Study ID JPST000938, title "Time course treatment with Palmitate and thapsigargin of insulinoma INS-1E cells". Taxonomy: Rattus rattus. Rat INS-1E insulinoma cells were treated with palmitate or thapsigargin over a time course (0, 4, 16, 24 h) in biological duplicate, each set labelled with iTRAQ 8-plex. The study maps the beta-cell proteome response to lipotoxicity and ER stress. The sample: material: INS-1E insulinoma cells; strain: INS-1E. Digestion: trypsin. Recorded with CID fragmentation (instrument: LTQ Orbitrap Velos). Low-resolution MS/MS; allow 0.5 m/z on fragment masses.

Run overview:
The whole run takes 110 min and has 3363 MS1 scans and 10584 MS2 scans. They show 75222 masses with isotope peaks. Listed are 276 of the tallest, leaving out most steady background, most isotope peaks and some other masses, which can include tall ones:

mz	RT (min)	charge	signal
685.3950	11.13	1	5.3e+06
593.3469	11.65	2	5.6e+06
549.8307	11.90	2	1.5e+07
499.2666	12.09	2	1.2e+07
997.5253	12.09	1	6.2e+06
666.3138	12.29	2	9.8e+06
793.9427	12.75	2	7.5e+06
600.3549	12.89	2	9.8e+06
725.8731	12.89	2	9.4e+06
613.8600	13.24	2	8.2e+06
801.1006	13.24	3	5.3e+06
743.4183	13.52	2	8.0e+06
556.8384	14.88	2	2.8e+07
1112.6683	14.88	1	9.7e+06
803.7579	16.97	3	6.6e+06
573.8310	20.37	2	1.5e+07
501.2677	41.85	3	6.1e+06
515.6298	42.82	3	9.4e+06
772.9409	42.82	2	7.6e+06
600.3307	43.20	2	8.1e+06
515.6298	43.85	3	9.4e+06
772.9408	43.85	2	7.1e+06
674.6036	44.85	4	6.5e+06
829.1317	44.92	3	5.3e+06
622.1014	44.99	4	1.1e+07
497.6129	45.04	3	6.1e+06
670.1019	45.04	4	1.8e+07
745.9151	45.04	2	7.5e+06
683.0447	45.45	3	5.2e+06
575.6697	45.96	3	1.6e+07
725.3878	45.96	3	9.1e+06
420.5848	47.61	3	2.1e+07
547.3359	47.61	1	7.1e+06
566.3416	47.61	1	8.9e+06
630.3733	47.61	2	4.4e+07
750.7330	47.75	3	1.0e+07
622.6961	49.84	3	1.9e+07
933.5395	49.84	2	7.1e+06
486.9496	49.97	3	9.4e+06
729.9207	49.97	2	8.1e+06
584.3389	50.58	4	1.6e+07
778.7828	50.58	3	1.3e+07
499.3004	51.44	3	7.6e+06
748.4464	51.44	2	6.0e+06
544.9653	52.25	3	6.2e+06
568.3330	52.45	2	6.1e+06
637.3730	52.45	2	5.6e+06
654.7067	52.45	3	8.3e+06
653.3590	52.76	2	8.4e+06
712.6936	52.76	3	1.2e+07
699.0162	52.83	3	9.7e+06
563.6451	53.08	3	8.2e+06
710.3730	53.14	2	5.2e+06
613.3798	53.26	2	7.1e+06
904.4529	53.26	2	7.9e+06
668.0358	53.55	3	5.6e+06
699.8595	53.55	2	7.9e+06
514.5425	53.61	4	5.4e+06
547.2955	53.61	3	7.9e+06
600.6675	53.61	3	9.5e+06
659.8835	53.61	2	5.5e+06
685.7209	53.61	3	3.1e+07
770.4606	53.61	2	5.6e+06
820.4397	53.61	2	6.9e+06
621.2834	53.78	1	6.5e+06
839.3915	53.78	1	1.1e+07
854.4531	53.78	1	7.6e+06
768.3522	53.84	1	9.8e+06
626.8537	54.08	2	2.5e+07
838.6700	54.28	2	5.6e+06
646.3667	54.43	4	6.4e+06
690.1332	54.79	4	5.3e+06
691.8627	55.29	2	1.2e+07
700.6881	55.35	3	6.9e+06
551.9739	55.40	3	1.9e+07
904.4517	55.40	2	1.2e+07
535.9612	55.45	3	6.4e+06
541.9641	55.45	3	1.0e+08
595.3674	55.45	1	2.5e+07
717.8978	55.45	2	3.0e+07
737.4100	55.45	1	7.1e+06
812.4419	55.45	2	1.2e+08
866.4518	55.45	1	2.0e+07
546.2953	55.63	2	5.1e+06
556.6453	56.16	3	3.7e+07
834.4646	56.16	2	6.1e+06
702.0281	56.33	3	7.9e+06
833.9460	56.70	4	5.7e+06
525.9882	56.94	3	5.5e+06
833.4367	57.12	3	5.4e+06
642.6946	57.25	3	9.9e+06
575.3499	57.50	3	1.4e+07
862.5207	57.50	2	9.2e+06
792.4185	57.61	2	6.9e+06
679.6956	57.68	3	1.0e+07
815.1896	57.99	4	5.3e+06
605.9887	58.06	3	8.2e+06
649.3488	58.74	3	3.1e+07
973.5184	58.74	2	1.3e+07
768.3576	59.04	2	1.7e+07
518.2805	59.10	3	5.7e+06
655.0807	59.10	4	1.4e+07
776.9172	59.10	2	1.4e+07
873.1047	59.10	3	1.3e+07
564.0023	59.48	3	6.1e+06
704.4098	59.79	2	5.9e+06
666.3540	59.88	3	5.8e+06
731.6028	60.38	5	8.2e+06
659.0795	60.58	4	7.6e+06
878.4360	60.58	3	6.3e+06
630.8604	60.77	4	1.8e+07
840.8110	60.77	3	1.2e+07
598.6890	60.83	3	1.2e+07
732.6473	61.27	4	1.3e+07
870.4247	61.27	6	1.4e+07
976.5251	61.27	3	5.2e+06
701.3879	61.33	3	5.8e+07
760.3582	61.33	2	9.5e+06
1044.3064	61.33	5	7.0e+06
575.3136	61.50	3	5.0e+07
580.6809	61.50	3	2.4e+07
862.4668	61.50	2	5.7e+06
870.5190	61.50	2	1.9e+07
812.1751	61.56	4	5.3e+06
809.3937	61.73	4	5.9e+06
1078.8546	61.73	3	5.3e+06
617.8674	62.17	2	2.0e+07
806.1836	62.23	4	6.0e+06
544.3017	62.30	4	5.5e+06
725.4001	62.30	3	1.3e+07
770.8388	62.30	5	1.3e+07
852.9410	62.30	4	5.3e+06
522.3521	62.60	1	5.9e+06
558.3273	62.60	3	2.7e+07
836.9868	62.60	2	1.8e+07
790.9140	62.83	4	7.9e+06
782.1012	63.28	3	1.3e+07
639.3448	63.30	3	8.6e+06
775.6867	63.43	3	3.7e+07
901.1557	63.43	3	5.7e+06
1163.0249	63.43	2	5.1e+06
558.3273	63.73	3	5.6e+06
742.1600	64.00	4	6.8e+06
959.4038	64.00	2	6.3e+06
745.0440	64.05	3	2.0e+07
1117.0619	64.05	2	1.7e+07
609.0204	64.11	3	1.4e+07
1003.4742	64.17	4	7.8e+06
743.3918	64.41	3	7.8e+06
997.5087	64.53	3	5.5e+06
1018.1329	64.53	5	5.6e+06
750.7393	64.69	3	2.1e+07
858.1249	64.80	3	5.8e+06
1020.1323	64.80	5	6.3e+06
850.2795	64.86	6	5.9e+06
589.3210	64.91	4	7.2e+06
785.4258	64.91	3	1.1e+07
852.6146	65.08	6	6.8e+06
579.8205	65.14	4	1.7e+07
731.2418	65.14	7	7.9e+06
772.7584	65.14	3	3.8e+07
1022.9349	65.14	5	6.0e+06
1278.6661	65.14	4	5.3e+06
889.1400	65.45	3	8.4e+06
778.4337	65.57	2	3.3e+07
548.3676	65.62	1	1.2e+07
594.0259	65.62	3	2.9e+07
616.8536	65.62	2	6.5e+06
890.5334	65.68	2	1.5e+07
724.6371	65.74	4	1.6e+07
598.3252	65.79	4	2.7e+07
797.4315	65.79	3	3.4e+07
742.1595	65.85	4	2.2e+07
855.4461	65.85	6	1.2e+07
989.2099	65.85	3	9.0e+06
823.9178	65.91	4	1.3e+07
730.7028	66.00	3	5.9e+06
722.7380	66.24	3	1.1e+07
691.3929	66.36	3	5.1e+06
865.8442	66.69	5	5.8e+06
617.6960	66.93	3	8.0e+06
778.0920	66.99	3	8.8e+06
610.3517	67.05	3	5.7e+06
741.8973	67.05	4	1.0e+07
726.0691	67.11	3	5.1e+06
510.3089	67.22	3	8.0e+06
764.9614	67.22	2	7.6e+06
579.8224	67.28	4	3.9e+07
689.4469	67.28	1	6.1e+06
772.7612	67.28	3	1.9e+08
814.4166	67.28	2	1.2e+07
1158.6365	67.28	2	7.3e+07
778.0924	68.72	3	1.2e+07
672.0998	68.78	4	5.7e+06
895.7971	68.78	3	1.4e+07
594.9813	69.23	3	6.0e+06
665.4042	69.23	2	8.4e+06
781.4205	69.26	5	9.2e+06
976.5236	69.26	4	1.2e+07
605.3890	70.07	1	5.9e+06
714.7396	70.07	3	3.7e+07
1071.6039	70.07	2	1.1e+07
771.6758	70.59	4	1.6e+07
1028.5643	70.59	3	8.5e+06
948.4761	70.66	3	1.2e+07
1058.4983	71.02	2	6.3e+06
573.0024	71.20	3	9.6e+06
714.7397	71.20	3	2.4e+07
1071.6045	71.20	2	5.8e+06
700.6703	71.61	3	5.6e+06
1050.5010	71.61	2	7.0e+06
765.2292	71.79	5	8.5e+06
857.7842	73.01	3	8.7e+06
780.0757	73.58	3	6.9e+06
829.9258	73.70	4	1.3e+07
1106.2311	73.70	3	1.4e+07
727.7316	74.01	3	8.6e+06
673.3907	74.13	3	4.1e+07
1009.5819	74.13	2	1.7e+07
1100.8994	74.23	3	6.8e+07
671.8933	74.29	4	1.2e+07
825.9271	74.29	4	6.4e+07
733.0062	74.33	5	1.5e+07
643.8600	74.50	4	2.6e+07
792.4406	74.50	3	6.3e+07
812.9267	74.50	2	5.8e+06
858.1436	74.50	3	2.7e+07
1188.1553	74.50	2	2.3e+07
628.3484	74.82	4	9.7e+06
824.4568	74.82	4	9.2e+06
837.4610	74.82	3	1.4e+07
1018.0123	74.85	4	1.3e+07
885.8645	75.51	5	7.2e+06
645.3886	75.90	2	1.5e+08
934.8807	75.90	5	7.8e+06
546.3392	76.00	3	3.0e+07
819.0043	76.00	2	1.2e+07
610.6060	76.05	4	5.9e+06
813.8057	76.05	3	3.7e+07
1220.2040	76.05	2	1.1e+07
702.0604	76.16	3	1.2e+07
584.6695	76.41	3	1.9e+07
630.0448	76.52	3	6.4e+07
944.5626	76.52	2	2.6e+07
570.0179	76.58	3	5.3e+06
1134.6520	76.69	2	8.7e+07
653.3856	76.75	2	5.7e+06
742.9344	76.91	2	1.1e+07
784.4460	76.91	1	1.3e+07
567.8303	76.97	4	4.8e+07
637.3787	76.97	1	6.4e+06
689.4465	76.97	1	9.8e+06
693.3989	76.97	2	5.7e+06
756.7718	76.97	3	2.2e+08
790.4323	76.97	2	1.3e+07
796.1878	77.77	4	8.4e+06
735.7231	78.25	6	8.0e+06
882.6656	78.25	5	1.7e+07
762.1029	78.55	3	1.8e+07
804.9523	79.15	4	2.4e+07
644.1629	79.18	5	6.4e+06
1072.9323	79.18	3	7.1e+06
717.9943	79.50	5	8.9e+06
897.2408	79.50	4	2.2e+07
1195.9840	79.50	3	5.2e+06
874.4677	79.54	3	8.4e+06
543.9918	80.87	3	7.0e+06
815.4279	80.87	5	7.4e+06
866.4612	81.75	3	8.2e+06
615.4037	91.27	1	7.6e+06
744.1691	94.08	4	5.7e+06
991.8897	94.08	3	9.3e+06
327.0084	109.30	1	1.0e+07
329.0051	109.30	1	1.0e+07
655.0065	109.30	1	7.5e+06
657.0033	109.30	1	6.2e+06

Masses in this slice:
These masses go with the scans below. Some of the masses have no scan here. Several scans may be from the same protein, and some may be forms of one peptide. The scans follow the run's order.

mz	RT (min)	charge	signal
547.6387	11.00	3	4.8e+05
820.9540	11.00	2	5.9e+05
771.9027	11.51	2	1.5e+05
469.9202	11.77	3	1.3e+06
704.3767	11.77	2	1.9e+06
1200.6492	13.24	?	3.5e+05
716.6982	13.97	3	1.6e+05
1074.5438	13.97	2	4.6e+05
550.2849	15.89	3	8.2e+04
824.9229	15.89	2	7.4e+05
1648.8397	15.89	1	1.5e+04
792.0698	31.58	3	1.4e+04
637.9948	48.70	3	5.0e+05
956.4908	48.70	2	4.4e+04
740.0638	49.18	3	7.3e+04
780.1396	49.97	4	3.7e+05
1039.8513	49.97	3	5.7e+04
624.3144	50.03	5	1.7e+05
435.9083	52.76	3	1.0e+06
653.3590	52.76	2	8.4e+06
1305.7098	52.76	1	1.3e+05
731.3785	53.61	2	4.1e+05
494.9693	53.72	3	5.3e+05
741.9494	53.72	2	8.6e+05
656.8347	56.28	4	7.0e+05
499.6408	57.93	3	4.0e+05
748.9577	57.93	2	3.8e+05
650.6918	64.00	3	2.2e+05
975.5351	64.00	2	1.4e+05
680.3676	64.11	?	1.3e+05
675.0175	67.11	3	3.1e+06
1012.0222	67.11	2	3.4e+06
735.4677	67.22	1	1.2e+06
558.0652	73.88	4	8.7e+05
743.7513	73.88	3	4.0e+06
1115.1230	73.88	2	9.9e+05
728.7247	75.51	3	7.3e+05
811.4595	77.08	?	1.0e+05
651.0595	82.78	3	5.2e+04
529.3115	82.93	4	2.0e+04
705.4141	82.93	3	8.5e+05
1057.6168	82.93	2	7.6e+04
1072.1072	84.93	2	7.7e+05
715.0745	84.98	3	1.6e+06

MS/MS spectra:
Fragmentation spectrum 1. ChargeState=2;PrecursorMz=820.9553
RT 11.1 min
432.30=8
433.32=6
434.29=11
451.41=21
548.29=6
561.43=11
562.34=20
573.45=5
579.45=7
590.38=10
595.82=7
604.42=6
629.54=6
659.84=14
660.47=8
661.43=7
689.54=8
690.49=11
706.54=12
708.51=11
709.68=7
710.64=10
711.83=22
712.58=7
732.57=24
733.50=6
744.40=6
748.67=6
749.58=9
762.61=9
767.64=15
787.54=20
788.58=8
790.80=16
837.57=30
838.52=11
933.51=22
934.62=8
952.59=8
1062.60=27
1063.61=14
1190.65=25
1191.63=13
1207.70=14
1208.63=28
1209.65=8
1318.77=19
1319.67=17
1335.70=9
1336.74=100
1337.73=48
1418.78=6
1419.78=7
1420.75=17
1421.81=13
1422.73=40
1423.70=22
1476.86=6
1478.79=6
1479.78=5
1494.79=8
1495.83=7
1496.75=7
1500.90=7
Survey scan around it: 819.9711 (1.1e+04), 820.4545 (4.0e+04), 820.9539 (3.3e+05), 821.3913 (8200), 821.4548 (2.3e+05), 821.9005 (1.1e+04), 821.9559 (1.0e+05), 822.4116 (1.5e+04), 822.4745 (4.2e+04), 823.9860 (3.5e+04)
Annotated peaks: [(837.57, "y4"), (1062.60, "b6"), (1190.65, "b7"), (933.51, "b5"), (451.41, "y1"), (562.34, "a2 or y2-NH3"), (787.54, "b4-NH3"), (1063.61, "b6 13C"), (1207.70, "y7"), (1191.63, "b7 13C"), (708.51, "y3"), (434.29, "b1"), (838.52, "y4 13C"), (561.43, "y2-H2O"), (690.49, "y3-H2O"), (590.38, "b2"), (952.59, "y5"), (689.54, "b3"), (788.58, "b4-NH3 13C"), (579.45, "y2"), (709.68, "y3 13C"), (604.42, "y7++"), (573.45, "b2-NH3")]
Suggested sequence: (+304.21)-ERVDEEQK(+304.21)
Estimated confidence: firm, 99%
Also possible: -

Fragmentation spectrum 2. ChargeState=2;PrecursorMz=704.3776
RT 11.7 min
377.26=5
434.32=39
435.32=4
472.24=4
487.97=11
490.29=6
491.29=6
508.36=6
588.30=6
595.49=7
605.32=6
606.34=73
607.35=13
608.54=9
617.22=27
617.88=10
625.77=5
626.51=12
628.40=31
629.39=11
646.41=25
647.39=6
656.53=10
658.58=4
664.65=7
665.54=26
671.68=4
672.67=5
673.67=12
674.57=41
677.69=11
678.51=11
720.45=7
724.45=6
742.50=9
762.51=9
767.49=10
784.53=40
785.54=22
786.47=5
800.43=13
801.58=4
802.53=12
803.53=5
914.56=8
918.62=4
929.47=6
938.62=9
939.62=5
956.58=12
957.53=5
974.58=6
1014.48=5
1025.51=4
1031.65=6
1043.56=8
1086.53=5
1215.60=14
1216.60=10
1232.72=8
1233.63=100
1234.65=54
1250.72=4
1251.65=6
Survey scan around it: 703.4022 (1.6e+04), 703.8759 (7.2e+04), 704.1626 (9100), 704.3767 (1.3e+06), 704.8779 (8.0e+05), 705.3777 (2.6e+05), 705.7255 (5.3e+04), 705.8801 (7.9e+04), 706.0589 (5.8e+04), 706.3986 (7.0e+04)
Annotated peaks: [(1233.63, "b9"), (606.34, "b3"), (1234.65, "b9 13C"), (434.32, "b1"), (646.41, "y6"), (1215.60, "b9-H2O"), (607.35, "b3 13C"), (802.53, "y7"), (956.58, "y9-H2O"), (487.97, "y9++"), (1216.60, "b9-H2O 13C"), (762.51, "b4"), (647.39, "y6 13C"), (491.29, "b2"), (588.30, "b3-H2O"), (974.58, "y9"), (1031.65, "b7"), (490.29, "y4"), (377.26, "y3"), (803.53, "y7 13C"), (435.32, "b1 13C"), (472.24, "y4-H2O"), (918.62, "b6")]
Suggested sequence: (+304.21)-EGDRGVISDR
Estimated confidence: firm, 99%
Also possible: -

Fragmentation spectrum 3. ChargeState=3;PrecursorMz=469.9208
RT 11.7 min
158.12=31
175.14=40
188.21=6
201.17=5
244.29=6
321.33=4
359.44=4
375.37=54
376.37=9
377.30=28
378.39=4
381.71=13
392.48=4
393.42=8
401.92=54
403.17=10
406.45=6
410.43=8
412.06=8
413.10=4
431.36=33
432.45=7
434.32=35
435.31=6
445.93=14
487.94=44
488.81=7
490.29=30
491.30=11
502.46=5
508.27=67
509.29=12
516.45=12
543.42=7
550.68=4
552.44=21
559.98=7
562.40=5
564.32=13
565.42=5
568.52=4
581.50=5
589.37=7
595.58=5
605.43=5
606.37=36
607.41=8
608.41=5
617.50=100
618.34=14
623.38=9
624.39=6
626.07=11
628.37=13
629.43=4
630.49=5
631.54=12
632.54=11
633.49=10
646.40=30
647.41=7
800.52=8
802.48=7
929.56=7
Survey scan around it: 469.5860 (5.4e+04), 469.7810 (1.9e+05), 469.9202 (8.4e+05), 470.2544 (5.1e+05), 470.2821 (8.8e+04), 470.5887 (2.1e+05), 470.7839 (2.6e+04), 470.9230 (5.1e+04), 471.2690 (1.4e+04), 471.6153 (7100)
Same neutral mass as scan 2, in a different charge state and at about the same time. Recurring here: that scan's b1, b3, y3, y4, y6, y7 and y9++.
Annotated peaks: [(617.50, "b9++"), (401.92, "y7++"), (487.94, "y9++"), (175.14, "y1"), (606.37, "b3"), (434.32, "b1"), (158.12, "y1-NH3"), (490.29, "y4"), (646.40, "y6"), (377.30, "y3"), (381.71, "b4++"), (628.37, "y6-H2O"), (516.45, "b7++"), (410.43, "b5++"), (607.41, "b3 13C"), (559.98, "b8++"), (589.37, "y5"), (802.48, "y7"), (647.41, "y6 13C"), (435.31, "b1 13C"), (629.43, "y6-H2O 13C"), (378.39, "y3 13C")]
Suggested sequence: (+304.21)-EGDRGVISDR
Estimated confidence: firm, 99%
Also possible: -

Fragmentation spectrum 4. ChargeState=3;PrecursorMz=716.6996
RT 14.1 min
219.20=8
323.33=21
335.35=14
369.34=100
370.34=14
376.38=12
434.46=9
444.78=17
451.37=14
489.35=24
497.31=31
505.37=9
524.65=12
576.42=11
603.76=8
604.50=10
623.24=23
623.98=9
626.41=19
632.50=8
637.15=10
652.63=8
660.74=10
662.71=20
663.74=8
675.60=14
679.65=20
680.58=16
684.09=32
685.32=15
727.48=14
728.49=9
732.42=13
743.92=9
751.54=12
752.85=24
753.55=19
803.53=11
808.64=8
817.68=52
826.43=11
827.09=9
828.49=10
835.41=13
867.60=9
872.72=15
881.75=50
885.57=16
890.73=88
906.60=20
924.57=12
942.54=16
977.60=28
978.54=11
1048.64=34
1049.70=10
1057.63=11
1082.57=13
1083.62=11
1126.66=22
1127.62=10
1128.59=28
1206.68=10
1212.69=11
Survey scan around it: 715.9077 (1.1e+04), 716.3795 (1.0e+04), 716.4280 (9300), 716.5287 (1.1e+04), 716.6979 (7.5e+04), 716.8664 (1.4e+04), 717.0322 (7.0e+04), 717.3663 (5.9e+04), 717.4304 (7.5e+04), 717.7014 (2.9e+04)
Annotated peaks: [(369.34, "y3"), (890.73, "b17++"), (817.68, "b16-H2O++"), (881.75, "b17-H2O++"), (1048.64, "b9"), (497.31, "y4"), (977.60, "b8"), (906.60, "b7"), (626.41, "y5"), (942.54, "y9"), (885.57, "y8"), (370.34, "y3 13C"), (727.48, "y6"), (924.57, "y9-H2O"), (576.42, "b3"), (826.43, "b16++"), (978.54, "b8 13C"), (1049.70, "b9 13C"), (828.49, "y7"), (1206.68, "b11"), (505.37, "b2"), (632.50, "b12++")]
Suggested sequence: (+304.21)-EAAGTTAAAGTGGTTEQPPR
Estimated confidence: firm, 99%
Also possible: -

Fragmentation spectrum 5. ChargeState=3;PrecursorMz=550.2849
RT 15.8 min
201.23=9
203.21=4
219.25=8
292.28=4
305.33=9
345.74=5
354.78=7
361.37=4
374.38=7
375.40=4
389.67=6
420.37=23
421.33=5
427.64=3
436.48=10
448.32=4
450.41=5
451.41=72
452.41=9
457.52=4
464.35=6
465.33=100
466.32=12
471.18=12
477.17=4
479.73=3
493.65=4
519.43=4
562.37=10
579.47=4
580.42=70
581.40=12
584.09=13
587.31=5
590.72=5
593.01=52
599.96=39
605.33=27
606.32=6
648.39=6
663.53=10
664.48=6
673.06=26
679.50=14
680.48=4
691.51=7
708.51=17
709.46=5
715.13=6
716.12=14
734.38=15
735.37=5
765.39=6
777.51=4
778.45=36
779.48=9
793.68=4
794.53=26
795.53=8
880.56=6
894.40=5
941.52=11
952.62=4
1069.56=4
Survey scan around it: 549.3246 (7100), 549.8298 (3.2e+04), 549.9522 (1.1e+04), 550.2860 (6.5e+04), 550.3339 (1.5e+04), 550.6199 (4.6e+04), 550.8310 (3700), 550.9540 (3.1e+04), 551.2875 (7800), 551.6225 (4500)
Annotated peaks: [(465.33, "b1"), (451.41, "y1"), (580.42, "y2"), (593.01, "y7++"), (599.96, "b7++"), (778.45, "b4"), (708.51, "y3"), (584.09, "y7-H2O++"), (466.32, "b1 13C"), (471.18, "b5++"), (581.40, "y2 13C"), (941.52, "b5"), (663.53, "b3"), (562.37, "b2"), (436.48, "y4++"), (779.48, "b4 13C"), (452.41, "y1 13C"), (354.78, "y3++"), (691.51, "y3-NH3"), (664.48, "b3 13C"), (709.46, "y3 13C"), (1069.56, "b6")]
Suggested sequence: (+304.21)-C(+57.02)PTDYQEK(+304.21)
Estimated confidence: firm, 99%
Also possible: -

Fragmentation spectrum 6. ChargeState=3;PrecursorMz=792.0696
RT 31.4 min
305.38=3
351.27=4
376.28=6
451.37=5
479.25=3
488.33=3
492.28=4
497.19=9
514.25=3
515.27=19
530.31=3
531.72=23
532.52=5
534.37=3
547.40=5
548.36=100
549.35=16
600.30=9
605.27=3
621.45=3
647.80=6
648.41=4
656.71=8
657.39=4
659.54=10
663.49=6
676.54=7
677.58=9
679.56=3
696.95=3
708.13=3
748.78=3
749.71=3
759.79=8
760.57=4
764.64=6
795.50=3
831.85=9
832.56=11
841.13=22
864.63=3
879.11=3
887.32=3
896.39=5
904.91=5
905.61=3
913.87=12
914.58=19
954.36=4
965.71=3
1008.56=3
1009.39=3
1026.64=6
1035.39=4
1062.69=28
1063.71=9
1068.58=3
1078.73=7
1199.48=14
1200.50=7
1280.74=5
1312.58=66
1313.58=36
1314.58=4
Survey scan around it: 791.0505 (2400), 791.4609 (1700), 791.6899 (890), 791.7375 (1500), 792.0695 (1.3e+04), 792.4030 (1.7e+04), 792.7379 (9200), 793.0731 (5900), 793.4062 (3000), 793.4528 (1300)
Annotated peaks: [(548.36, "y2"), (1312.58, "b9"), (1313.58, "b9 13C"), (1062.69, "y7"), (531.72, "y7++"), (841.13, "b13-H2O++"), (549.35, "y2 13C"), (1199.48, "b8"), (913.87, "b14++"), (600.30, "b8++"), (1063.71, "y7 13C"), (656.71, "b9++"), (676.54, "y3"), (1200.50, "b8 13C"), (647.80, "b9-H2O++"), (451.37, "y1"), (904.91, "b14-H2O++"), (534.37, "b2"), (795.50, "b5"), (621.45, "b3"), (530.31, "y2-H2O")]
Suggested sequence: (+304.21)-TQSSSC(+57.02)EDLPSTTQPK(+304.21)
Estimated confidence: firm, 99%
Also possible: -

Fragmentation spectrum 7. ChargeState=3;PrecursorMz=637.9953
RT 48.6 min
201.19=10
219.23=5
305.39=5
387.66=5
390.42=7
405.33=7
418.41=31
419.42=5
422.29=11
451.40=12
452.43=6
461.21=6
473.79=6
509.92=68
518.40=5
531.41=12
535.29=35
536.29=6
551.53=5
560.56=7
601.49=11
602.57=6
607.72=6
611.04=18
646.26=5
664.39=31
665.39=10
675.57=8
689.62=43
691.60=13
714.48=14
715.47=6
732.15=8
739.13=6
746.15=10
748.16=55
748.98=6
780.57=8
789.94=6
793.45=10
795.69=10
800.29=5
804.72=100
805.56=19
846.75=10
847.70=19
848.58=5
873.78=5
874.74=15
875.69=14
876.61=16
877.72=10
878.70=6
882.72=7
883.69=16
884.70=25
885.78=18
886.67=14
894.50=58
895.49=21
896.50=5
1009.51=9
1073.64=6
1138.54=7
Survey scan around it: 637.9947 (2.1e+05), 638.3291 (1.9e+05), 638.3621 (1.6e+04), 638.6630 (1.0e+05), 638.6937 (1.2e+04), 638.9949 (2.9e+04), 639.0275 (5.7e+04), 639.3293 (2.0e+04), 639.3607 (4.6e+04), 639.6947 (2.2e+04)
Annotated peaks: [(509.92, "b6++"), (894.50, "y7"), (748.16, "y12++"), (689.62, "b9++"), (535.29, "y4"), (664.39, "y5"), (418.41, "b1"), (895.49, "y7 13C"), (691.60, "y11++"), (531.41, "b2"), (422.29, "y3"), (601.49, "b3-NH3"), (665.39, "y5 13C"), (793.45, "y6"), (746.15, "b10++"), (1009.51, "y8"), (780.57, "b11-H2O++"), (390.42, "a1"), (560.56, "b7++"), (1138.54, "y9"), (405.33, "y3-NH3"), (536.29, "y4 13C"), (518.40, "y4-NH3"), (419.42, "b1 13C"), (551.53, "b7-H2O++")]
Suggested sequence: (+304.21)-ILSREDTEEISC(+57.02)R
Estimated confidence: firm, 99%
Also possible: -

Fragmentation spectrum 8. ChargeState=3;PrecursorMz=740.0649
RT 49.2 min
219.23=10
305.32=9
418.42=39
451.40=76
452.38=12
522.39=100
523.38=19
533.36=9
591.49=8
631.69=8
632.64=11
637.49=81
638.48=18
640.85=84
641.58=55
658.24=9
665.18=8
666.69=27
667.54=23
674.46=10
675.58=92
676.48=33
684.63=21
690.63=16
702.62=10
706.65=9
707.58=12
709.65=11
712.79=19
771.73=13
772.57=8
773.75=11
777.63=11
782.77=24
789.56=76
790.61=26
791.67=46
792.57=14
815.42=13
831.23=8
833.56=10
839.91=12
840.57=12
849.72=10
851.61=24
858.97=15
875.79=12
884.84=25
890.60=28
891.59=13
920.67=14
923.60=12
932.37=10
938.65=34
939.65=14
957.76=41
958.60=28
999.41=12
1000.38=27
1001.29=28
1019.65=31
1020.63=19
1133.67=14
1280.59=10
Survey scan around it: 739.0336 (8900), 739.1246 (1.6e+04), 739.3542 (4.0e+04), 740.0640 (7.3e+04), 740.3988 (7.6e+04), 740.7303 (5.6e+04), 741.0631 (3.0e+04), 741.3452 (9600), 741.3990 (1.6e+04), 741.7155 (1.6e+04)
Annotated peaks: [(522.39, "y2"), (675.58, "b10-H2O++"), (640.85, "b9++"), (637.49, "y3"), (789.56, "b5"), (451.40, "y1"), (791.67, "b12++"), (418.42, "b1"), (938.65, "y6"), (1019.65, "b7"), (890.60, "b6"), (790.61, "b5 13C"), (884.84, "b14++"), (851.61, "y5"), (684.63, "b10++"), (1020.63, "b7 13C"), (523.38, "y2 13C"), (638.48, "y3 13C"), (690.63, "b4"), (939.65, "y6 13C"), (1133.67, "b8"), (891.59, "b6 13C"), (815.42, "y12++"), (452.38, "y1 13C"), (833.56, "y5-H2O"), (1280.59, "b9"), (665.18, "y9++"), (591.49, "y8-H2O++")]
Suggested sequence: (+304.21)-INGTVTENM(+15.99)SLTDAK(+304.21)
Estimated confidence: firm, 99%
Also possible: -

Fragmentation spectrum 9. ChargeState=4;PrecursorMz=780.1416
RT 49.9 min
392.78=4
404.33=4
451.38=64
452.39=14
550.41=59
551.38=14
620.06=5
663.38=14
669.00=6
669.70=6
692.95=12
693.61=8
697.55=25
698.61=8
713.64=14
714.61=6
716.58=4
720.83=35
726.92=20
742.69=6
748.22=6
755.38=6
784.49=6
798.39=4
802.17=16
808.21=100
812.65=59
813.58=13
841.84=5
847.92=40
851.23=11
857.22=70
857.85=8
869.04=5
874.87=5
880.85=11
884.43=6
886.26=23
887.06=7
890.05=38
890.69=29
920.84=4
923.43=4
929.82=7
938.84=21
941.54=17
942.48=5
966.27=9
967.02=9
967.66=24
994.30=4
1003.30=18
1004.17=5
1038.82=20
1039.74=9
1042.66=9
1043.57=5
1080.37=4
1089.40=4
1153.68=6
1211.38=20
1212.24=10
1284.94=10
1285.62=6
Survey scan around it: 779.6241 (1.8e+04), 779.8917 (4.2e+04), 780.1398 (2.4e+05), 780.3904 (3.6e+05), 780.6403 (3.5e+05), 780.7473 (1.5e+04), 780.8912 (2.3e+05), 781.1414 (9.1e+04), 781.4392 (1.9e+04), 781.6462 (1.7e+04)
Annotated peaks: [(857.22, "b21+++"), (451.38, "y1"), (812.65, "b13++ or y4"), (550.41, "y2"), (890.05, "b22+++"), (697.55, "y3"), (886.26, "b14++"), (1211.38, "b20++"), (1038.82, "b17++"), (1003.30, "b16++"), (941.54, "y5"), (713.64, "b11++"), (452.39, "y1 13C"), (551.38, "y2 13C"), (692.95, "b17+++"), (1284.94, "b21++"), (1042.66, "y6"), (698.61, "y3 13C"), (1153.68, "b19++"), (784.49, "b5"), (942.48, "y5 13C"), (1043.57, "y6 13C"), (392.78, "b5++"), (404.33, "b1")]
Suggested sequence: (+304.21)-VGHGEPSDRADVVM(+15.99)SM(+15.99)ATEDFVK(+304.21)
Estimated confidence: firm, 99%
Also possible: -

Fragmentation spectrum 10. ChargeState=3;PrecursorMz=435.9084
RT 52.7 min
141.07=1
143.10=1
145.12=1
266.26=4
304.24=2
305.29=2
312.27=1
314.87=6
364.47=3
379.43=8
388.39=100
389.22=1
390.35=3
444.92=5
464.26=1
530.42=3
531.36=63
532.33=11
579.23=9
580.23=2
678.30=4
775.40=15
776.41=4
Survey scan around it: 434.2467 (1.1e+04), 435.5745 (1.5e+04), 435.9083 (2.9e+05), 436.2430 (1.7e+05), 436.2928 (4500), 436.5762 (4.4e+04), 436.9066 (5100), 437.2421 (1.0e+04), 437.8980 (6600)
Annotated peaks: [(388.39, "y6++"), (531.36, "b2"), (775.40, "y6"), (532.33, "b2 13C"), (579.23, "y4"), (379.43, "y6-H2O++"), (314.87, "b3++"), (444.92, "y7++"), (776.41, "y6 13C"), (266.26, "b2++"), (678.30, "y5"), (364.47, "b4++"), (390.35, "a1"), (580.23, "y4 13C"), (304.24, "y2"), (464.26, "y3")]
Suggested sequence: (+304.21)-LLPVDC(+57.02)ER
Estimated confidence: firm, 99%
Also possible: -

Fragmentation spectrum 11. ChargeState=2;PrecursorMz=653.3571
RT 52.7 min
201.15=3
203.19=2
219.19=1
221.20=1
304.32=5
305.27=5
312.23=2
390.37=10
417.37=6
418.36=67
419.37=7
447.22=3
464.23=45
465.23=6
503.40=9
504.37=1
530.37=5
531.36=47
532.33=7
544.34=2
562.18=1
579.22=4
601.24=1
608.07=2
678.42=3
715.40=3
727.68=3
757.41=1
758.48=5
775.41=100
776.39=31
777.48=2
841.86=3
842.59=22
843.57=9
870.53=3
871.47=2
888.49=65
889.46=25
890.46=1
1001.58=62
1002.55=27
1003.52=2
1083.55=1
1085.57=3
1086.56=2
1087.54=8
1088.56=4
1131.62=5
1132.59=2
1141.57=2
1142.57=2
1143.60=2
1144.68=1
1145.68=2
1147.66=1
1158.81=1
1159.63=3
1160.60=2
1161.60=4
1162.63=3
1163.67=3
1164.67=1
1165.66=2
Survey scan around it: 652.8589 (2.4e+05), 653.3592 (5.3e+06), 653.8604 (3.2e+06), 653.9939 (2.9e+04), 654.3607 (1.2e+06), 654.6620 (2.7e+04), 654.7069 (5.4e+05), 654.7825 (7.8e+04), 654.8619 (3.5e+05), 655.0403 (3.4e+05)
Same neutral mass as scan 10, at another charge and at about the same time. The peaks in common include that scan's b2, y2, y3, y4, y5 and y6.
Annotated peaks: [(775.41, "y6"), (418.36, "b1"), (888.49, "y7"), (531.36, "b2"), (464.23, "y3"), (776.39, "y6 13C"), (889.46, "y7 13C"), (842.59, "b5"), (390.37, "a1"), (503.40, "a2"), (843.57, "b5 13C"), (419.37, "b1 13C"), (532.33, "b2 13C"), (465.23, "y3 13C"), (304.32, "y2"), (1131.62, "b7"), (579.22, "y4"), (727.68, "b4"), (678.42, "y5"), (870.53, "y7-H2O"), (447.22, "y3-NH3"), (1132.59, "b7 13C")]
Suggested sequence: (+304.21)-LLPVDC(+57.02)ER
Estimated confidence: firm, 99%
Also possible: -

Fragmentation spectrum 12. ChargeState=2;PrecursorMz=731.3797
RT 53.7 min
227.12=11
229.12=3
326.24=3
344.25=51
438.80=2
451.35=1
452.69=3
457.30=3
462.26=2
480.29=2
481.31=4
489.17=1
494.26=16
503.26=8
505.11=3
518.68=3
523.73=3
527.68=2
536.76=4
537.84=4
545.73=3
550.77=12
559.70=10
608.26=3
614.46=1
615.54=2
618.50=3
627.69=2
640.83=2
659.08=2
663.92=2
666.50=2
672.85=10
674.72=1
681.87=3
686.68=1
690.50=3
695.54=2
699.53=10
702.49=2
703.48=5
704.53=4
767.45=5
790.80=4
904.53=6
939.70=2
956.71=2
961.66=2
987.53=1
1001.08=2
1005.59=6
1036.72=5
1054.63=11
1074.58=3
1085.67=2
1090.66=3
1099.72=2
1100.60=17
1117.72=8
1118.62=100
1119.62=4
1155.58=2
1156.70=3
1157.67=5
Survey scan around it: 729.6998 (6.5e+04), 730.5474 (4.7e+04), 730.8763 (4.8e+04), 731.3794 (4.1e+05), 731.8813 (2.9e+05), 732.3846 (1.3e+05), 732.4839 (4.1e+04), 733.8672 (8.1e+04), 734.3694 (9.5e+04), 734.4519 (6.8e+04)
Annotated peaks: [(1118.62, "b7"), (344.25, "y3"), (1100.60, "b7-H2O"), (494.26, "b6-H2O++"), (672.85, "b9++"), (1005.59, "b6"), (904.53, "b5"), (767.45, "b4"), (1119.62, "b7 13C"), (457.30, "y4"), (1090.66, "a7"), (229.12, "y2-H2O"), (326.24, "y3-H2O"), (695.54, "y6")]
Suggested sequence: (+304.21)-SLM(+15.99)DHTIPEV
Estimated confidence: firm, 99%
Also possible: -

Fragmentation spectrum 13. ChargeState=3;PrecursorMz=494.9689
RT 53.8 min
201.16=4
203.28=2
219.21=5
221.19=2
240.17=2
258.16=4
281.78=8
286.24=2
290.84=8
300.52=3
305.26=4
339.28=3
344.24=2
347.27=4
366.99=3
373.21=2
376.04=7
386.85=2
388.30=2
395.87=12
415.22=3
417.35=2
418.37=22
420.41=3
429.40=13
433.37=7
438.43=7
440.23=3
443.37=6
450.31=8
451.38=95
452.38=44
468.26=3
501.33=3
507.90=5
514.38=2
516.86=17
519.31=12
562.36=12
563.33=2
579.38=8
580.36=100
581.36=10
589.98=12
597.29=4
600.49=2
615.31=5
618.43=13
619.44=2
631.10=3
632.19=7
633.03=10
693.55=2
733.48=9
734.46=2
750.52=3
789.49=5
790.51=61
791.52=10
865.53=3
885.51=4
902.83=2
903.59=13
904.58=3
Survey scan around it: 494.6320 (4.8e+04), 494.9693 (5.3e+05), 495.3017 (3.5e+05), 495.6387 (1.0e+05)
Annotated peaks: [(580.36, "y2"), (451.38, "y1"), (790.51, "b5"), (418.37, "b1"), (516.86, "b7++"), (618.43, "b3"), (903.59, "b6"), (519.31, "b2"), (395.87, "b5++"), (562.36, "y2-H2O"), (581.36, "y2 13C"), (791.52, "b5 13C"), (733.48, "b4"), (290.84, "y2++"), (347.27, "y3++"), (501.33, "b2-H2O"), (865.53, "y5"), (904.58, "b6 13C"), (750.52, "y4"), (619.44, "b3 13C"), (693.55, "y3"), (734.46, "b4 13C"), (563.33, "y2-H2O 13C")]
Suggested sequence: (+304.21)-LTVDGLEK(+304.21)
Estimated confidence: firm, 99%
Also possible: -

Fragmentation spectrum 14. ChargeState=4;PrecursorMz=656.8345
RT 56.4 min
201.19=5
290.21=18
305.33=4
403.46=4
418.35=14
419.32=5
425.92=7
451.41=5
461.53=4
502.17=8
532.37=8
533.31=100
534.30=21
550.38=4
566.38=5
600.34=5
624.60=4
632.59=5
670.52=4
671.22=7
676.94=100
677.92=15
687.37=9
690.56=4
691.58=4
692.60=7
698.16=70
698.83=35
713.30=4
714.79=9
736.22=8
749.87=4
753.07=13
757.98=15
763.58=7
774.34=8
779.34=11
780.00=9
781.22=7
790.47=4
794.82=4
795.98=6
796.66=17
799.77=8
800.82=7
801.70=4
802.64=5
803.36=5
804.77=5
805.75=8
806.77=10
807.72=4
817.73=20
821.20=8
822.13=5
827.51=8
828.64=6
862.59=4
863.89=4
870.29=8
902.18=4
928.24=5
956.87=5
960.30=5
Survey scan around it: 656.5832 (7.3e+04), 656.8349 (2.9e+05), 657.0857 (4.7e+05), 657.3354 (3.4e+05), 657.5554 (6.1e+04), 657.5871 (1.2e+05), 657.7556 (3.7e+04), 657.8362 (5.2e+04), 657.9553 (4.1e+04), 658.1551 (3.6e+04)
Annotated peaks: no ion series assigned
Suggested sequence: not identified

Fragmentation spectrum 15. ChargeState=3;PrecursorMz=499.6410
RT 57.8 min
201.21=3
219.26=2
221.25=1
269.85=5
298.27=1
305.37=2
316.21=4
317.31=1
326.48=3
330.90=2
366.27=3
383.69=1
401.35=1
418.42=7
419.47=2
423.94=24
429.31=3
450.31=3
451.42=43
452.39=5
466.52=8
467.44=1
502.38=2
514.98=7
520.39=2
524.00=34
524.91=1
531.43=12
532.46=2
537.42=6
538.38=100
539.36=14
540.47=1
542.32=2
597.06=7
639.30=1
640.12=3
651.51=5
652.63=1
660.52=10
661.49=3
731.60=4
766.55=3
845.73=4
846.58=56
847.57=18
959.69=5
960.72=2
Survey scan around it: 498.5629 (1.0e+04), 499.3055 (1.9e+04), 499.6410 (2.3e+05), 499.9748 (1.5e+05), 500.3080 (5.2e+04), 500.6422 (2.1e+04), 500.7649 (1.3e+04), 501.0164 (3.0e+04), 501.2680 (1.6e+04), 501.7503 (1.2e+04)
Annotated peaks: [(538.38, "y2"), (846.58, "b5"), (451.42, "y1"), (524.00, "b7++"), (423.94, "b5++"), (847.57, "b5 13C"), (539.36, "y2 13C"), (531.43, "b2"), (660.52, "b3"), (418.42, "b1"), (514.98, "b7-H2O++"), (452.39, "y1 13C"), (269.85, "y2++"), (651.51, "y3"), (959.69, "b6"), (731.60, "b4"), (326.48, "y3++"), (366.27, "b4++"), (766.55, "y4"), (661.49, "b3 13C"), (960.72, "b6 13C"), (532.46, "b2 13C"), (652.63, "y3 13C")]
Suggested sequence: (+304.21)-LIEADISK(+304.21)
Estimated confidence: firm, 99%
Also possible: -

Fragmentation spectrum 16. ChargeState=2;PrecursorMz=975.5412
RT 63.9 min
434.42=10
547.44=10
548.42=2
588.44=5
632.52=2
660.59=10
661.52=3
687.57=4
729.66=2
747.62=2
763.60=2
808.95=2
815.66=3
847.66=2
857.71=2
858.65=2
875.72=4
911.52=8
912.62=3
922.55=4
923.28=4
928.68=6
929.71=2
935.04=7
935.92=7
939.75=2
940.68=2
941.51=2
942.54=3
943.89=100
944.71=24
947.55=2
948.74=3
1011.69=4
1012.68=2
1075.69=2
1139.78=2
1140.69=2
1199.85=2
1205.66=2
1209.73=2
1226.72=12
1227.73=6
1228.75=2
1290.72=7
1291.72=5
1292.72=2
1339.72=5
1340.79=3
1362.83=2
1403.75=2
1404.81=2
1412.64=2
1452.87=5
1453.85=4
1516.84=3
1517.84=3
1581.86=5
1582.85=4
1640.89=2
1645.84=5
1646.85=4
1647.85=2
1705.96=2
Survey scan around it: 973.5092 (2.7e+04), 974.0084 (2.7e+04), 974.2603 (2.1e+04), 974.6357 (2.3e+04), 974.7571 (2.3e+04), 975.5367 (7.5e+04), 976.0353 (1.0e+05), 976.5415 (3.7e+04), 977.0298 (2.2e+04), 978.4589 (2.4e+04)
Annotated peaks: [(547.44, "b2"), (660.59, "b3"), (434.42, "b1"), (1290.72, "y11"), (928.68, "y8"), (1291.72, "y11 13C"), (588.44, "y5"), (875.72, "b5"), (687.57, "y6"), (661.52, "b3 13C"), (815.66, "y7"), (747.62, "b4"), (729.66, "b4-H2O"), (1362.83, "b9"), (847.66, "a5"), (548.42, "b2 13C"), (929.71, "y8 13C"), (632.52, "a3"), (857.71, "b5-H2O"), (1075.69, "y9")]
Suggested sequence: (+304.21)-ELISQM(+15.99)LQVNVEAR
Estimated confidence: good, 90%
Also possible: -

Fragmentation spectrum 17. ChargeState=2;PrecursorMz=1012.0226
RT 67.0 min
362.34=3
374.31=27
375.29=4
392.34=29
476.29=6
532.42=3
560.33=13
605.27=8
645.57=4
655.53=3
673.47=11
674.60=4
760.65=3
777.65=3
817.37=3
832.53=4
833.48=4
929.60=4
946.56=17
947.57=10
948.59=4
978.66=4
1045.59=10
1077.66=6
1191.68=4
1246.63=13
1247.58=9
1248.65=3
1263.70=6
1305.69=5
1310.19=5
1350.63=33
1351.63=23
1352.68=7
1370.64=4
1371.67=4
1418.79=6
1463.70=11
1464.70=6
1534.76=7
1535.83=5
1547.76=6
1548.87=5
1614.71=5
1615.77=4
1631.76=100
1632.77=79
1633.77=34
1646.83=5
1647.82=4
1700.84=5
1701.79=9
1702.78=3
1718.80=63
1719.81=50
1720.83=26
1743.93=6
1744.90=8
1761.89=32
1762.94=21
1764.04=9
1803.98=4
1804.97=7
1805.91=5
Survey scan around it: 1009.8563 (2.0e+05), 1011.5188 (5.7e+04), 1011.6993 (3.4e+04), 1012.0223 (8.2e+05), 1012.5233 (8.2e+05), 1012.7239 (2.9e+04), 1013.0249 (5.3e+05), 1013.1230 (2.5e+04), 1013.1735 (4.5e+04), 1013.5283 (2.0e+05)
Annotated peaks: [(1631.76, "y14"), (1632.77, "y14 13C"), (1350.63, "y11"), (1761.89, "b13"), (392.34, "b1"), (1351.63, "y11 13C"), (1762.94, "b13 13C"), (946.56, "y8"), (1246.63, "y10-NH3"), (560.33, "b3"), (1463.70, "y12"), (673.47, "b4"), (1045.59, "y9"), (947.57, "y8 13C"), (1247.58, "y10-NH3 13C"), (605.27, "y5"), (1744.90, "b13-NH3"), (1534.76, "y13"), (1547.76, "b11"), (1077.66, "b7"), (476.29, "y4"), (1743.93, "b13-H2O"), (1464.70, "y12 13C"), (1418.79, "b10"), (1263.70, "y10"), (1548.87, "b11 13C"), (1614.71, "y14-NH3"), (1535.83, "y13 13C"), (1305.69, "b9"), (1646.83, "b12"), (1191.68, "b8"), (645.57, "a4"), (978.66, "b6"), (832.53, "y7"), (1615.77, "y14-NH3 13C"), (1647.82, "b12 13C"), (674.60, "b4 13C"), (532.42, "a3"), (655.53, "b4-H2O")]
Suggested sequence: (+304.21)-SPAISW(+31.99)VNNLEVDSR
Estimated confidence: good, 90%
Also possible: -

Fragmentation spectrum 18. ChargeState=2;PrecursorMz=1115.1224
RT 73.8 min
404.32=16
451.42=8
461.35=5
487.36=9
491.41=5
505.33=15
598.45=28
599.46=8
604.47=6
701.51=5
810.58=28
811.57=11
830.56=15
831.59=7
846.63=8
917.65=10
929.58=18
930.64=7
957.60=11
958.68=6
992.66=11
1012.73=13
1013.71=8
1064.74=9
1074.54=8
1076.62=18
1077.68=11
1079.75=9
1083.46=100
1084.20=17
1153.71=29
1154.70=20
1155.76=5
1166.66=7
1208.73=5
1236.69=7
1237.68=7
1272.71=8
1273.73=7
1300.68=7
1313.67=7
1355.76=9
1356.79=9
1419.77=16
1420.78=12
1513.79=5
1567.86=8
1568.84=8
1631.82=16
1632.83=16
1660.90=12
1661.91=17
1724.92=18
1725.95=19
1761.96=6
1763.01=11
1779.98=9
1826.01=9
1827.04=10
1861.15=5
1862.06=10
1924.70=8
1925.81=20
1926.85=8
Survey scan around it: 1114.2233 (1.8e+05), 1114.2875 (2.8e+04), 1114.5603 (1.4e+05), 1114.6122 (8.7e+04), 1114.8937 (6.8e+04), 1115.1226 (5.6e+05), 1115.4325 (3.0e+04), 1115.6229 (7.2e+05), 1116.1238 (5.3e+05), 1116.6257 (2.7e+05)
Annotated peaks: [(1153.71, "y7"), (598.45, "y2"), (810.58, "y4"), (1154.70, "y7 13C"), (1725.95, "y12 13C"), (929.58, "b6"), (1076.62, "b7"), (1724.92, "y12"), (1419.77, "b10"), (1631.82, "b12"), (404.32, "b1"), (1632.83, "b12 13C"), (830.56, "b5"), (505.33, "b2"), (1420.78, "b10 13C"), (811.57, "y4 13C"), (957.60, "y5"), (1077.68, "b7 13C"), (1827.04, "y13 13C"), (487.36, "b2-H2O"), (1826.01, "y13"), (451.42, "y1"), (599.46, "y2 13C"), (1272.71, "b9"), (930.64, "b6 13C"), (1300.68, "y8"), (1273.73, "b9 13C"), (831.59, "b5 13C"), (958.68, "y5 13C"), (1761.96, "b13-NH3"), (701.51, "b4")]
Suggested sequence: (+304.21)-VTPVEVM(+15.99)PVFPDFK(+304.21)
Estimated confidence: firm, 99%
Also possible: -

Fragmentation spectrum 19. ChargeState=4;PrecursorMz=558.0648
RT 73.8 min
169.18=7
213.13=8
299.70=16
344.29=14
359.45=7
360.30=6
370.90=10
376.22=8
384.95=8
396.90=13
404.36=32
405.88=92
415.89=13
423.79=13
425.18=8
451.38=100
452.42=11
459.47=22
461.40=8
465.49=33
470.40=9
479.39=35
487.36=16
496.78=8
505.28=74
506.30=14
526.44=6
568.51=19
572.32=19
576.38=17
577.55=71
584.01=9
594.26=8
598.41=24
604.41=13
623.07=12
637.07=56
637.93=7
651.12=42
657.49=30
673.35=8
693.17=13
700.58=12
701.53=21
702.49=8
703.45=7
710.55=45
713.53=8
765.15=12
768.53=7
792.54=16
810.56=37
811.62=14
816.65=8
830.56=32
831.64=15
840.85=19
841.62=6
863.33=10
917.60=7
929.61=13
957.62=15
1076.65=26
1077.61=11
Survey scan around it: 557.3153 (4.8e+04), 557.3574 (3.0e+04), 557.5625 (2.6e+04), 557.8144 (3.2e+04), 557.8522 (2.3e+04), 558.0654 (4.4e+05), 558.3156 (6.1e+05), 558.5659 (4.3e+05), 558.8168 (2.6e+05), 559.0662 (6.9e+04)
Same neutral mass as scan 18, at another charge and at about the same time. The peaks in common include that scan's b4, b5, b6, b7, y1, y2, y4 and y5.
Annotated peaks: [(451.38, "y1"), (405.88, "y4++"), (505.28, "b2"), (577.55, "y7++"), (637.07, "b9++"), (710.55, "b10++"), (651.12, "y8++"), (810.56, "y4"), (479.39, "y5++"), (465.49, "b6++"), (830.56, "b5"), (404.36, "b1"), (1076.65, "b7"), (598.41, "y2"), (701.53, "b4"), (568.51, "y7-H2O++"), (487.36, "b2-H2O"), (792.54, "y4-H2O"), (957.62, "y5"), (831.64, "b5 13C"), (811.62, "y4 13C"), (506.30, "b2 13C"), (929.61, "b6"), (700.58, "y9++"), (765.15, "y10++"), (452.42, "y1 13C"), (1077.61, "b7 13C"), (863.33, "y12++"), (713.53, "y3"), (816.65, "b12++"), (702.49, "b4 13C"), (376.22, "a1")]
Suggested sequence: (+304.21)-VTPVEVM(+15.99)PVFPDFK(+304.21)
Estimated confidence: firm, 99%
Also possible: -

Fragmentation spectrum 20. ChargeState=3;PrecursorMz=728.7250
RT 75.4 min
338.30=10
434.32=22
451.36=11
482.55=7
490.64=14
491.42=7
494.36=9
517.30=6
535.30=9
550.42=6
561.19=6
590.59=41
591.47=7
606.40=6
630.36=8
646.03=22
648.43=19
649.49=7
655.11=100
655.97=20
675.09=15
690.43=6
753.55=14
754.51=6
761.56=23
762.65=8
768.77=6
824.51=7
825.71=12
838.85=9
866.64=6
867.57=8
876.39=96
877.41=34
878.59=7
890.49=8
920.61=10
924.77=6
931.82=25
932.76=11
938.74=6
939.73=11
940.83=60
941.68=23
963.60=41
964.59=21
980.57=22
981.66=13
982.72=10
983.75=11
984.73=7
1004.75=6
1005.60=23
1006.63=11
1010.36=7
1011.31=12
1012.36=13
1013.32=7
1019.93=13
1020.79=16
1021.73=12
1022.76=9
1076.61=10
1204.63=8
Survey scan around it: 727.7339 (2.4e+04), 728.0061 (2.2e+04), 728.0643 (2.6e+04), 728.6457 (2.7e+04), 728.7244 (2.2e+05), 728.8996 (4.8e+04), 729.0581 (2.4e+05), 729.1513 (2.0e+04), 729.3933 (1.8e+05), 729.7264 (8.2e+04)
Annotated peaks: [(655.11, "y10++"), (876.39, "y14++"), (963.60, "y7-NH3"), (590.59, "y9++"), (761.56, "b4"), (1005.60, "b6 or b14++"), (646.03, "y10-H2O++"), (980.57, "y7"), (434.32, "b1"), (964.59, "y7-NH3 13C"), (648.43, "b3"), (981.66, "y7 13C"), (825.71, "y13++"), (1076.61, "b7"), (338.30, "y2"), (535.30, "b2"), (494.36, "y3"), (1204.63, "b8"), (762.65, "b4 13C"), (630.36, "b3-H2O"), (649.49, "b3 13C"), (517.30, "b2-H2O"), (606.40, "y4-NH3")]
Suggested sequence: (+304.21)-ETLLDEAQPLFERYR
Estimated confidence: firm, 99%
Also possible: -

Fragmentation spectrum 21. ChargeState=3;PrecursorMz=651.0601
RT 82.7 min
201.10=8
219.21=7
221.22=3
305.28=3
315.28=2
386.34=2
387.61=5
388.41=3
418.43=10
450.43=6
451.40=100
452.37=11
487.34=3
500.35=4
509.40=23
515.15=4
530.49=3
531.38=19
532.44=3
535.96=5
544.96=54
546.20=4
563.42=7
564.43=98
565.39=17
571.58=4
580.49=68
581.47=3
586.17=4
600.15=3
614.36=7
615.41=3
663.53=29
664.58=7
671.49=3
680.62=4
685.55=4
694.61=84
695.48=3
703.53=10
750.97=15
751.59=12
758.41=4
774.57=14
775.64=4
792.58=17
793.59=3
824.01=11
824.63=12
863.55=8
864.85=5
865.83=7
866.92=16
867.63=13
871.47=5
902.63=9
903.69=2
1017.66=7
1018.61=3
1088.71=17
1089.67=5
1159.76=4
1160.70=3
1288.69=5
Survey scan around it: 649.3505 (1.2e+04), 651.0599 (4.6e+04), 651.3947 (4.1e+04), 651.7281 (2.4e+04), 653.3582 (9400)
Annotated peaks: [(451.40, "y1"), (564.43, "y2"), (694.61, "b11++"), (580.49, "b9++"), (544.96, "b8++"), (663.53, "y3"), (509.40, "b7++"), (531.38, "b2"), (792.58, "y4"), (1088.71, "b8"), (565.39, "y2 13C"), (750.97, "b12++"), (774.57, "b5"), (452.37, "y1 13C"), (418.43, "b1"), (703.53, "b4"), (902.63, "b6"), (863.55, "y5"), (1017.66, "b7"), (664.58, "y3 13C"), (1089.67, "b8 13C"), (1288.69, "b10"), (535.96, "b8-H2O++"), (500.35, "b7-H2O++"), (1159.76, "b9"), (1018.61, "b7 13C"), (793.59, "y4 13C"), (532.44, "b2 13C"), (903.69, "b6 13C")]
Suggested sequence: (+304.21)-LLTAAQDAAEVLK(+304.21)
Estimated confidence: firm, 99%
Also possible: -

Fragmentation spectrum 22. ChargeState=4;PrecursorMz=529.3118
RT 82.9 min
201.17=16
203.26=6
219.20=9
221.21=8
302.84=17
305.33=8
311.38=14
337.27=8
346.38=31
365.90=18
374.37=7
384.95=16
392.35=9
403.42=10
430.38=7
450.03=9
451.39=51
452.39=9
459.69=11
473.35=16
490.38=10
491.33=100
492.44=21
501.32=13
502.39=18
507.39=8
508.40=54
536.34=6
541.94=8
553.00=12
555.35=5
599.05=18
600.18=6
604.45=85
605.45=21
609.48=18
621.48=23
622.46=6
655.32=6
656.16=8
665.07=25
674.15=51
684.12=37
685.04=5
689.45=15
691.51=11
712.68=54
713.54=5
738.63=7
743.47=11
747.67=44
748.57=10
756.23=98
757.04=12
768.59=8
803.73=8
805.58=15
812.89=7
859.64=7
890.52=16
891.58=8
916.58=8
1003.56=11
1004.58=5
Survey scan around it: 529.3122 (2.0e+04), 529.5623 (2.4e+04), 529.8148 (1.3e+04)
Annotated peaks: [(491.33, "b2"), (756.23, "y12++"), (604.45, "b3"), (508.40, "y2"), (712.68, "y11++"), (451.39, "y1"), (674.15, "b11++"), (747.67, "b12++"), (684.12, "y10++"), (346.38, "b4++"), (665.07, "b11-H2O++"), (621.48, "y3"), (492.44, "b2 13C"), (605.45, "b3 13C"), (609.48, "b10++"), (599.05, "y8++"), (473.35, "b2-H2O"), (384.95, "y4++"), (805.58, "b6"), (311.38, "y3++"), (553.00, "b9++"), (691.51, "b4"), (459.69, "b7++"), (490.38, "y2-H2O"), (452.39, "y1 13C"), (392.35, "b1"), (768.59, "y4"), (738.63, "b12-H2O++"), (655.32, "y9++"), (622.46, "y3 13C")]
Suggested sequence: (+304.21)-SVISGGLDALEFIGK(+304.21)
Estimated confidence: firm, 99%
Also possible: -

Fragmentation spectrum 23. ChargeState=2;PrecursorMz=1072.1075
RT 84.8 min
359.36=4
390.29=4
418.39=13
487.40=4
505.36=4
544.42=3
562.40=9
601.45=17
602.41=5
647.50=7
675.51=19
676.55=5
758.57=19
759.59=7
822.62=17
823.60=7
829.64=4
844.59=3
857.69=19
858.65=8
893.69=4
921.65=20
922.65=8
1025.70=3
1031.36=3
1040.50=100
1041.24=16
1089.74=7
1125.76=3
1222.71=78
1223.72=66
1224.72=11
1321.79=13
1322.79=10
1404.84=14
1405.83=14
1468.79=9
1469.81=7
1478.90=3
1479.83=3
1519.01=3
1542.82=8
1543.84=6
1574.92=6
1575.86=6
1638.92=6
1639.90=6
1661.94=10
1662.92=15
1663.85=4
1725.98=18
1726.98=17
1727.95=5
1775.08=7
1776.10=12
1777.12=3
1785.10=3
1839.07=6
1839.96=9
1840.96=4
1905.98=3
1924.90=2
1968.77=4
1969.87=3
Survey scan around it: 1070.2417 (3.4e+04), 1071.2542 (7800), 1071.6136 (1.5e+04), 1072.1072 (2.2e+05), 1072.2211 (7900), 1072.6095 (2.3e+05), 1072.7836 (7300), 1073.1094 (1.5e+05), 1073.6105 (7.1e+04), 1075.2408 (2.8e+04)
Annotated peaks: [(1222.71, "y11"), (1223.72, "y11 13C"), (921.65, "b6"), (675.51, "b4"), (1725.98, "y16"), (601.45, "y5"), (822.62, "b5"), (1726.98, "y16 13C"), (1321.79, "y12"), (418.39, "b1"), (1322.79, "y12 13C"), (1468.79, "y13"), (562.40, "b3"), (922.65, "b6 13C"), (1542.82, "b12"), (647.50, "a4"), (1469.81, "y13 13C"), (1089.74, "b8"), (823.60, "b5 13C"), (1839.07, "b15-NH3"), (1543.84, "b12 13C"), (676.55, "b4 13C"), (602.41, "y5 13C"), (359.36, "y3"), (893.69, "a6"), (505.36, "b2"), (487.40, "b2-H2O"), (390.29, "a1"), (544.42, "b3-H2O"), (1125.76, "y10"), (1785.10, "b14"), (844.59, "y7")]
Suggested sequence: (+304.21)-LSGIM(+15.99)VPAPIQDLEALR
Estimated confidence: firm, 99%
Also possible: -

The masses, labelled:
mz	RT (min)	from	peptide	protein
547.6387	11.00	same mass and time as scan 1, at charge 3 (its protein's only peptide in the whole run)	(+304.21)-ERVDEEQK(+304.21)	Scg2 (rests on one peptide)
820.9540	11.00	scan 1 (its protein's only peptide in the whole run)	(+304.21)-ERVDEEQK(+304.21)	Scg2 (rests on one peptide)
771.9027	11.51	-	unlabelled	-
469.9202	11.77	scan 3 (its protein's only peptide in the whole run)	(+304.21)-EGDRGVISDR	Sltm (rests on one peptide)
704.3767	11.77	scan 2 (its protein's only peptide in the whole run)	(+304.21)-EGDRGVISDR	Sltm (rests on one peptide)
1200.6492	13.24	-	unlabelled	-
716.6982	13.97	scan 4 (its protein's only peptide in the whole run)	(+304.21)-EAAGTTAAAGTGGTTEQPPR	Sart1 (rests on one peptide)
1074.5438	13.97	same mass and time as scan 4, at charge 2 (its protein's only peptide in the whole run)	(+304.21)-EAAGTTAAAGTGGTTEQPPR	Sart1 (rests on one peptide)
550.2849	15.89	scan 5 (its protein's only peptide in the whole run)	(+304.21)-C(+57.02)PTDYQEK(+304.21)	Lmbrd2 (rests on one peptide)
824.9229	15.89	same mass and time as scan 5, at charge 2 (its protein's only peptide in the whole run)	(+304.21)-C(+57.02)PTDYQEK(+304.21)	Lmbrd2 (rests on one peptide)
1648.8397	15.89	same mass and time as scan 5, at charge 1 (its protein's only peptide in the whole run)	(+304.21)-C(+57.02)PTDYQEK(+304.21)	Lmbrd2 (rests on one peptide)
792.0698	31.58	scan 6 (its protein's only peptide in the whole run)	(+304.21)-TQSSSC(+57.02)EDLPSTTQPK(+304.21)	Cask (rests on one peptide)
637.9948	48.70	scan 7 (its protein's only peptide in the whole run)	(+304.21)-ILSREDTEEISC(+57.02)R	Bcl10 (rests on one peptide)
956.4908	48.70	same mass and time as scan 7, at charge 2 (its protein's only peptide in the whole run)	(+304.21)-ILSREDTEEISC(+57.02)R	Bcl10 (rests on one peptide)
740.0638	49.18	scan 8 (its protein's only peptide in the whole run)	(+304.21)-INGTVTENM(+15.99)SLTDAK(+304.21)	Tjp1 (rests on one peptide)
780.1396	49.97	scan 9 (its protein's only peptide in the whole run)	(+304.21)-VGHGEPSDRADVVM(+15.99)SM(+15.99)ATEDFVK(+304.21)	Hsdl2 (rests on one peptide)
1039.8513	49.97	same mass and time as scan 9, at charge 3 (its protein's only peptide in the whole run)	(+304.21)-VGHGEPSDRADVVM(+15.99)SM(+15.99)ATEDFVK(+304.21)	Hsdl2 (rests on one peptide)
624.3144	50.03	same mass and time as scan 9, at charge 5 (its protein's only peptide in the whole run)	(+304.21)-VGHGEPSDRADVVM(+15.99)SM(+15.99)ATEDFVK(+304.21)	Hsdl2 (rests on one peptide)
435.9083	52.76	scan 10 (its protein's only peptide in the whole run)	(+304.21)-LLPVDC(+57.02)ER	Lemd2 (rests on one peptide)
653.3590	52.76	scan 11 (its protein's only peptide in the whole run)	(+304.21)-LLPVDC(+57.02)ER	Lemd2 (rests on one peptide)
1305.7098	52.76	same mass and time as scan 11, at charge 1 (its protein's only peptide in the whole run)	(+304.21)-LLPVDC(+57.02)ER	Lemd2 (rests on one peptide)
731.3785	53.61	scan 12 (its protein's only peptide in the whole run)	(+304.21)-SLM(+15.99)DHTIPEV	Sdcbp (rests on one peptide)
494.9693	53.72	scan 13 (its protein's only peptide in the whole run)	(+304.21)-LTVDGLEK(+304.21)	Mapre3 (rests on one peptide)
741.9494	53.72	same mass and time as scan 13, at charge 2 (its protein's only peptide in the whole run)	(+304.21)-LTVDGLEK(+304.21)	Mapre3 (rests on one peptide)
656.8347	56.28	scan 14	unlabelled	-
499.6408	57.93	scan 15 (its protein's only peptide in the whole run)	(+304.21)-LIEADISK(+304.21)	Cdk5rap3 (rests on one peptide)
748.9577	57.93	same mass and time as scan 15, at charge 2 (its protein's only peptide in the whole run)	(+304.21)-LIEADISK(+304.21)	Cdk5rap3 (rests on one peptide)
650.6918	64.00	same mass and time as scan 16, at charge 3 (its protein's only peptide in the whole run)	(+304.21)-ELISQM(+15.99)LQVNVEAR	Dclk2 (rests on one peptide)
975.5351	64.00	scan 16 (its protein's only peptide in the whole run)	(+304.21)-ELISQM(+15.99)LQVNVEAR	Dclk2 (rests on one peptide)
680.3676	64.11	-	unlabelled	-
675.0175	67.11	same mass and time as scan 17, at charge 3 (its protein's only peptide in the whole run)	(+304.21)-SPAISW(+31.99)VNNLEVDSR	Uggt1 (rests on one peptide)
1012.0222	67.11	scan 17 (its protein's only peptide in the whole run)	(+304.21)-SPAISW(+31.99)VNNLEVDSR	Uggt1 (rests on one peptide)
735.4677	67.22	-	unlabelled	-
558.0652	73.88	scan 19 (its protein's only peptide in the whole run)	(+304.21)-VTPVEVM(+15.99)PVFPDFK(+304.21)	Paf1 (rests on one peptide)
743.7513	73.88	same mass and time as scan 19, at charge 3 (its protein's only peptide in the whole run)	(+304.21)-VTPVEVM(+15.99)PVFPDFK(+304.21)	Paf1 (rests on one peptide)
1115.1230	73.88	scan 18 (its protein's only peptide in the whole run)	(+304.21)-VTPVEVM(+15.99)PVFPDFK(+304.21)	Paf1 (rests on one peptide)
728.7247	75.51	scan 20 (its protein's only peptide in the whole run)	(+304.21)-ETLLDEAQPLFERYR	Dohh (rests on one peptide)
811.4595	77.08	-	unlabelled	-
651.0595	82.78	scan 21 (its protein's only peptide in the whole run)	(+304.21)-LLTAAQDAAEVLK(+304.21)	Tor1aip1 (rests on one peptide)
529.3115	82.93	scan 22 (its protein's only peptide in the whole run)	(+304.21)-SVISGGLDALEFIGK(+304.21)	Fam114a2 (rests on one peptide)
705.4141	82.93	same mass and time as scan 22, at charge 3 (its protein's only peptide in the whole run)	(+304.21)-SVISGGLDALEFIGK(+304.21)	Fam114a2 (rests on one peptide)
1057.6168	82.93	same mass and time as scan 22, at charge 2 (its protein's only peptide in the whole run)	(+304.21)-SVISGGLDALEFIGK(+304.21)	Fam114a2 (rests on one peptide)
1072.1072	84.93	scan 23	(+304.21)-LSGIM(+15.99)VPAPIQDLEALR	Atxn10
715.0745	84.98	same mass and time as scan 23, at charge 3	(+304.21)-LSGIM(+15.99)VPAPIQDLEALR	Atxn10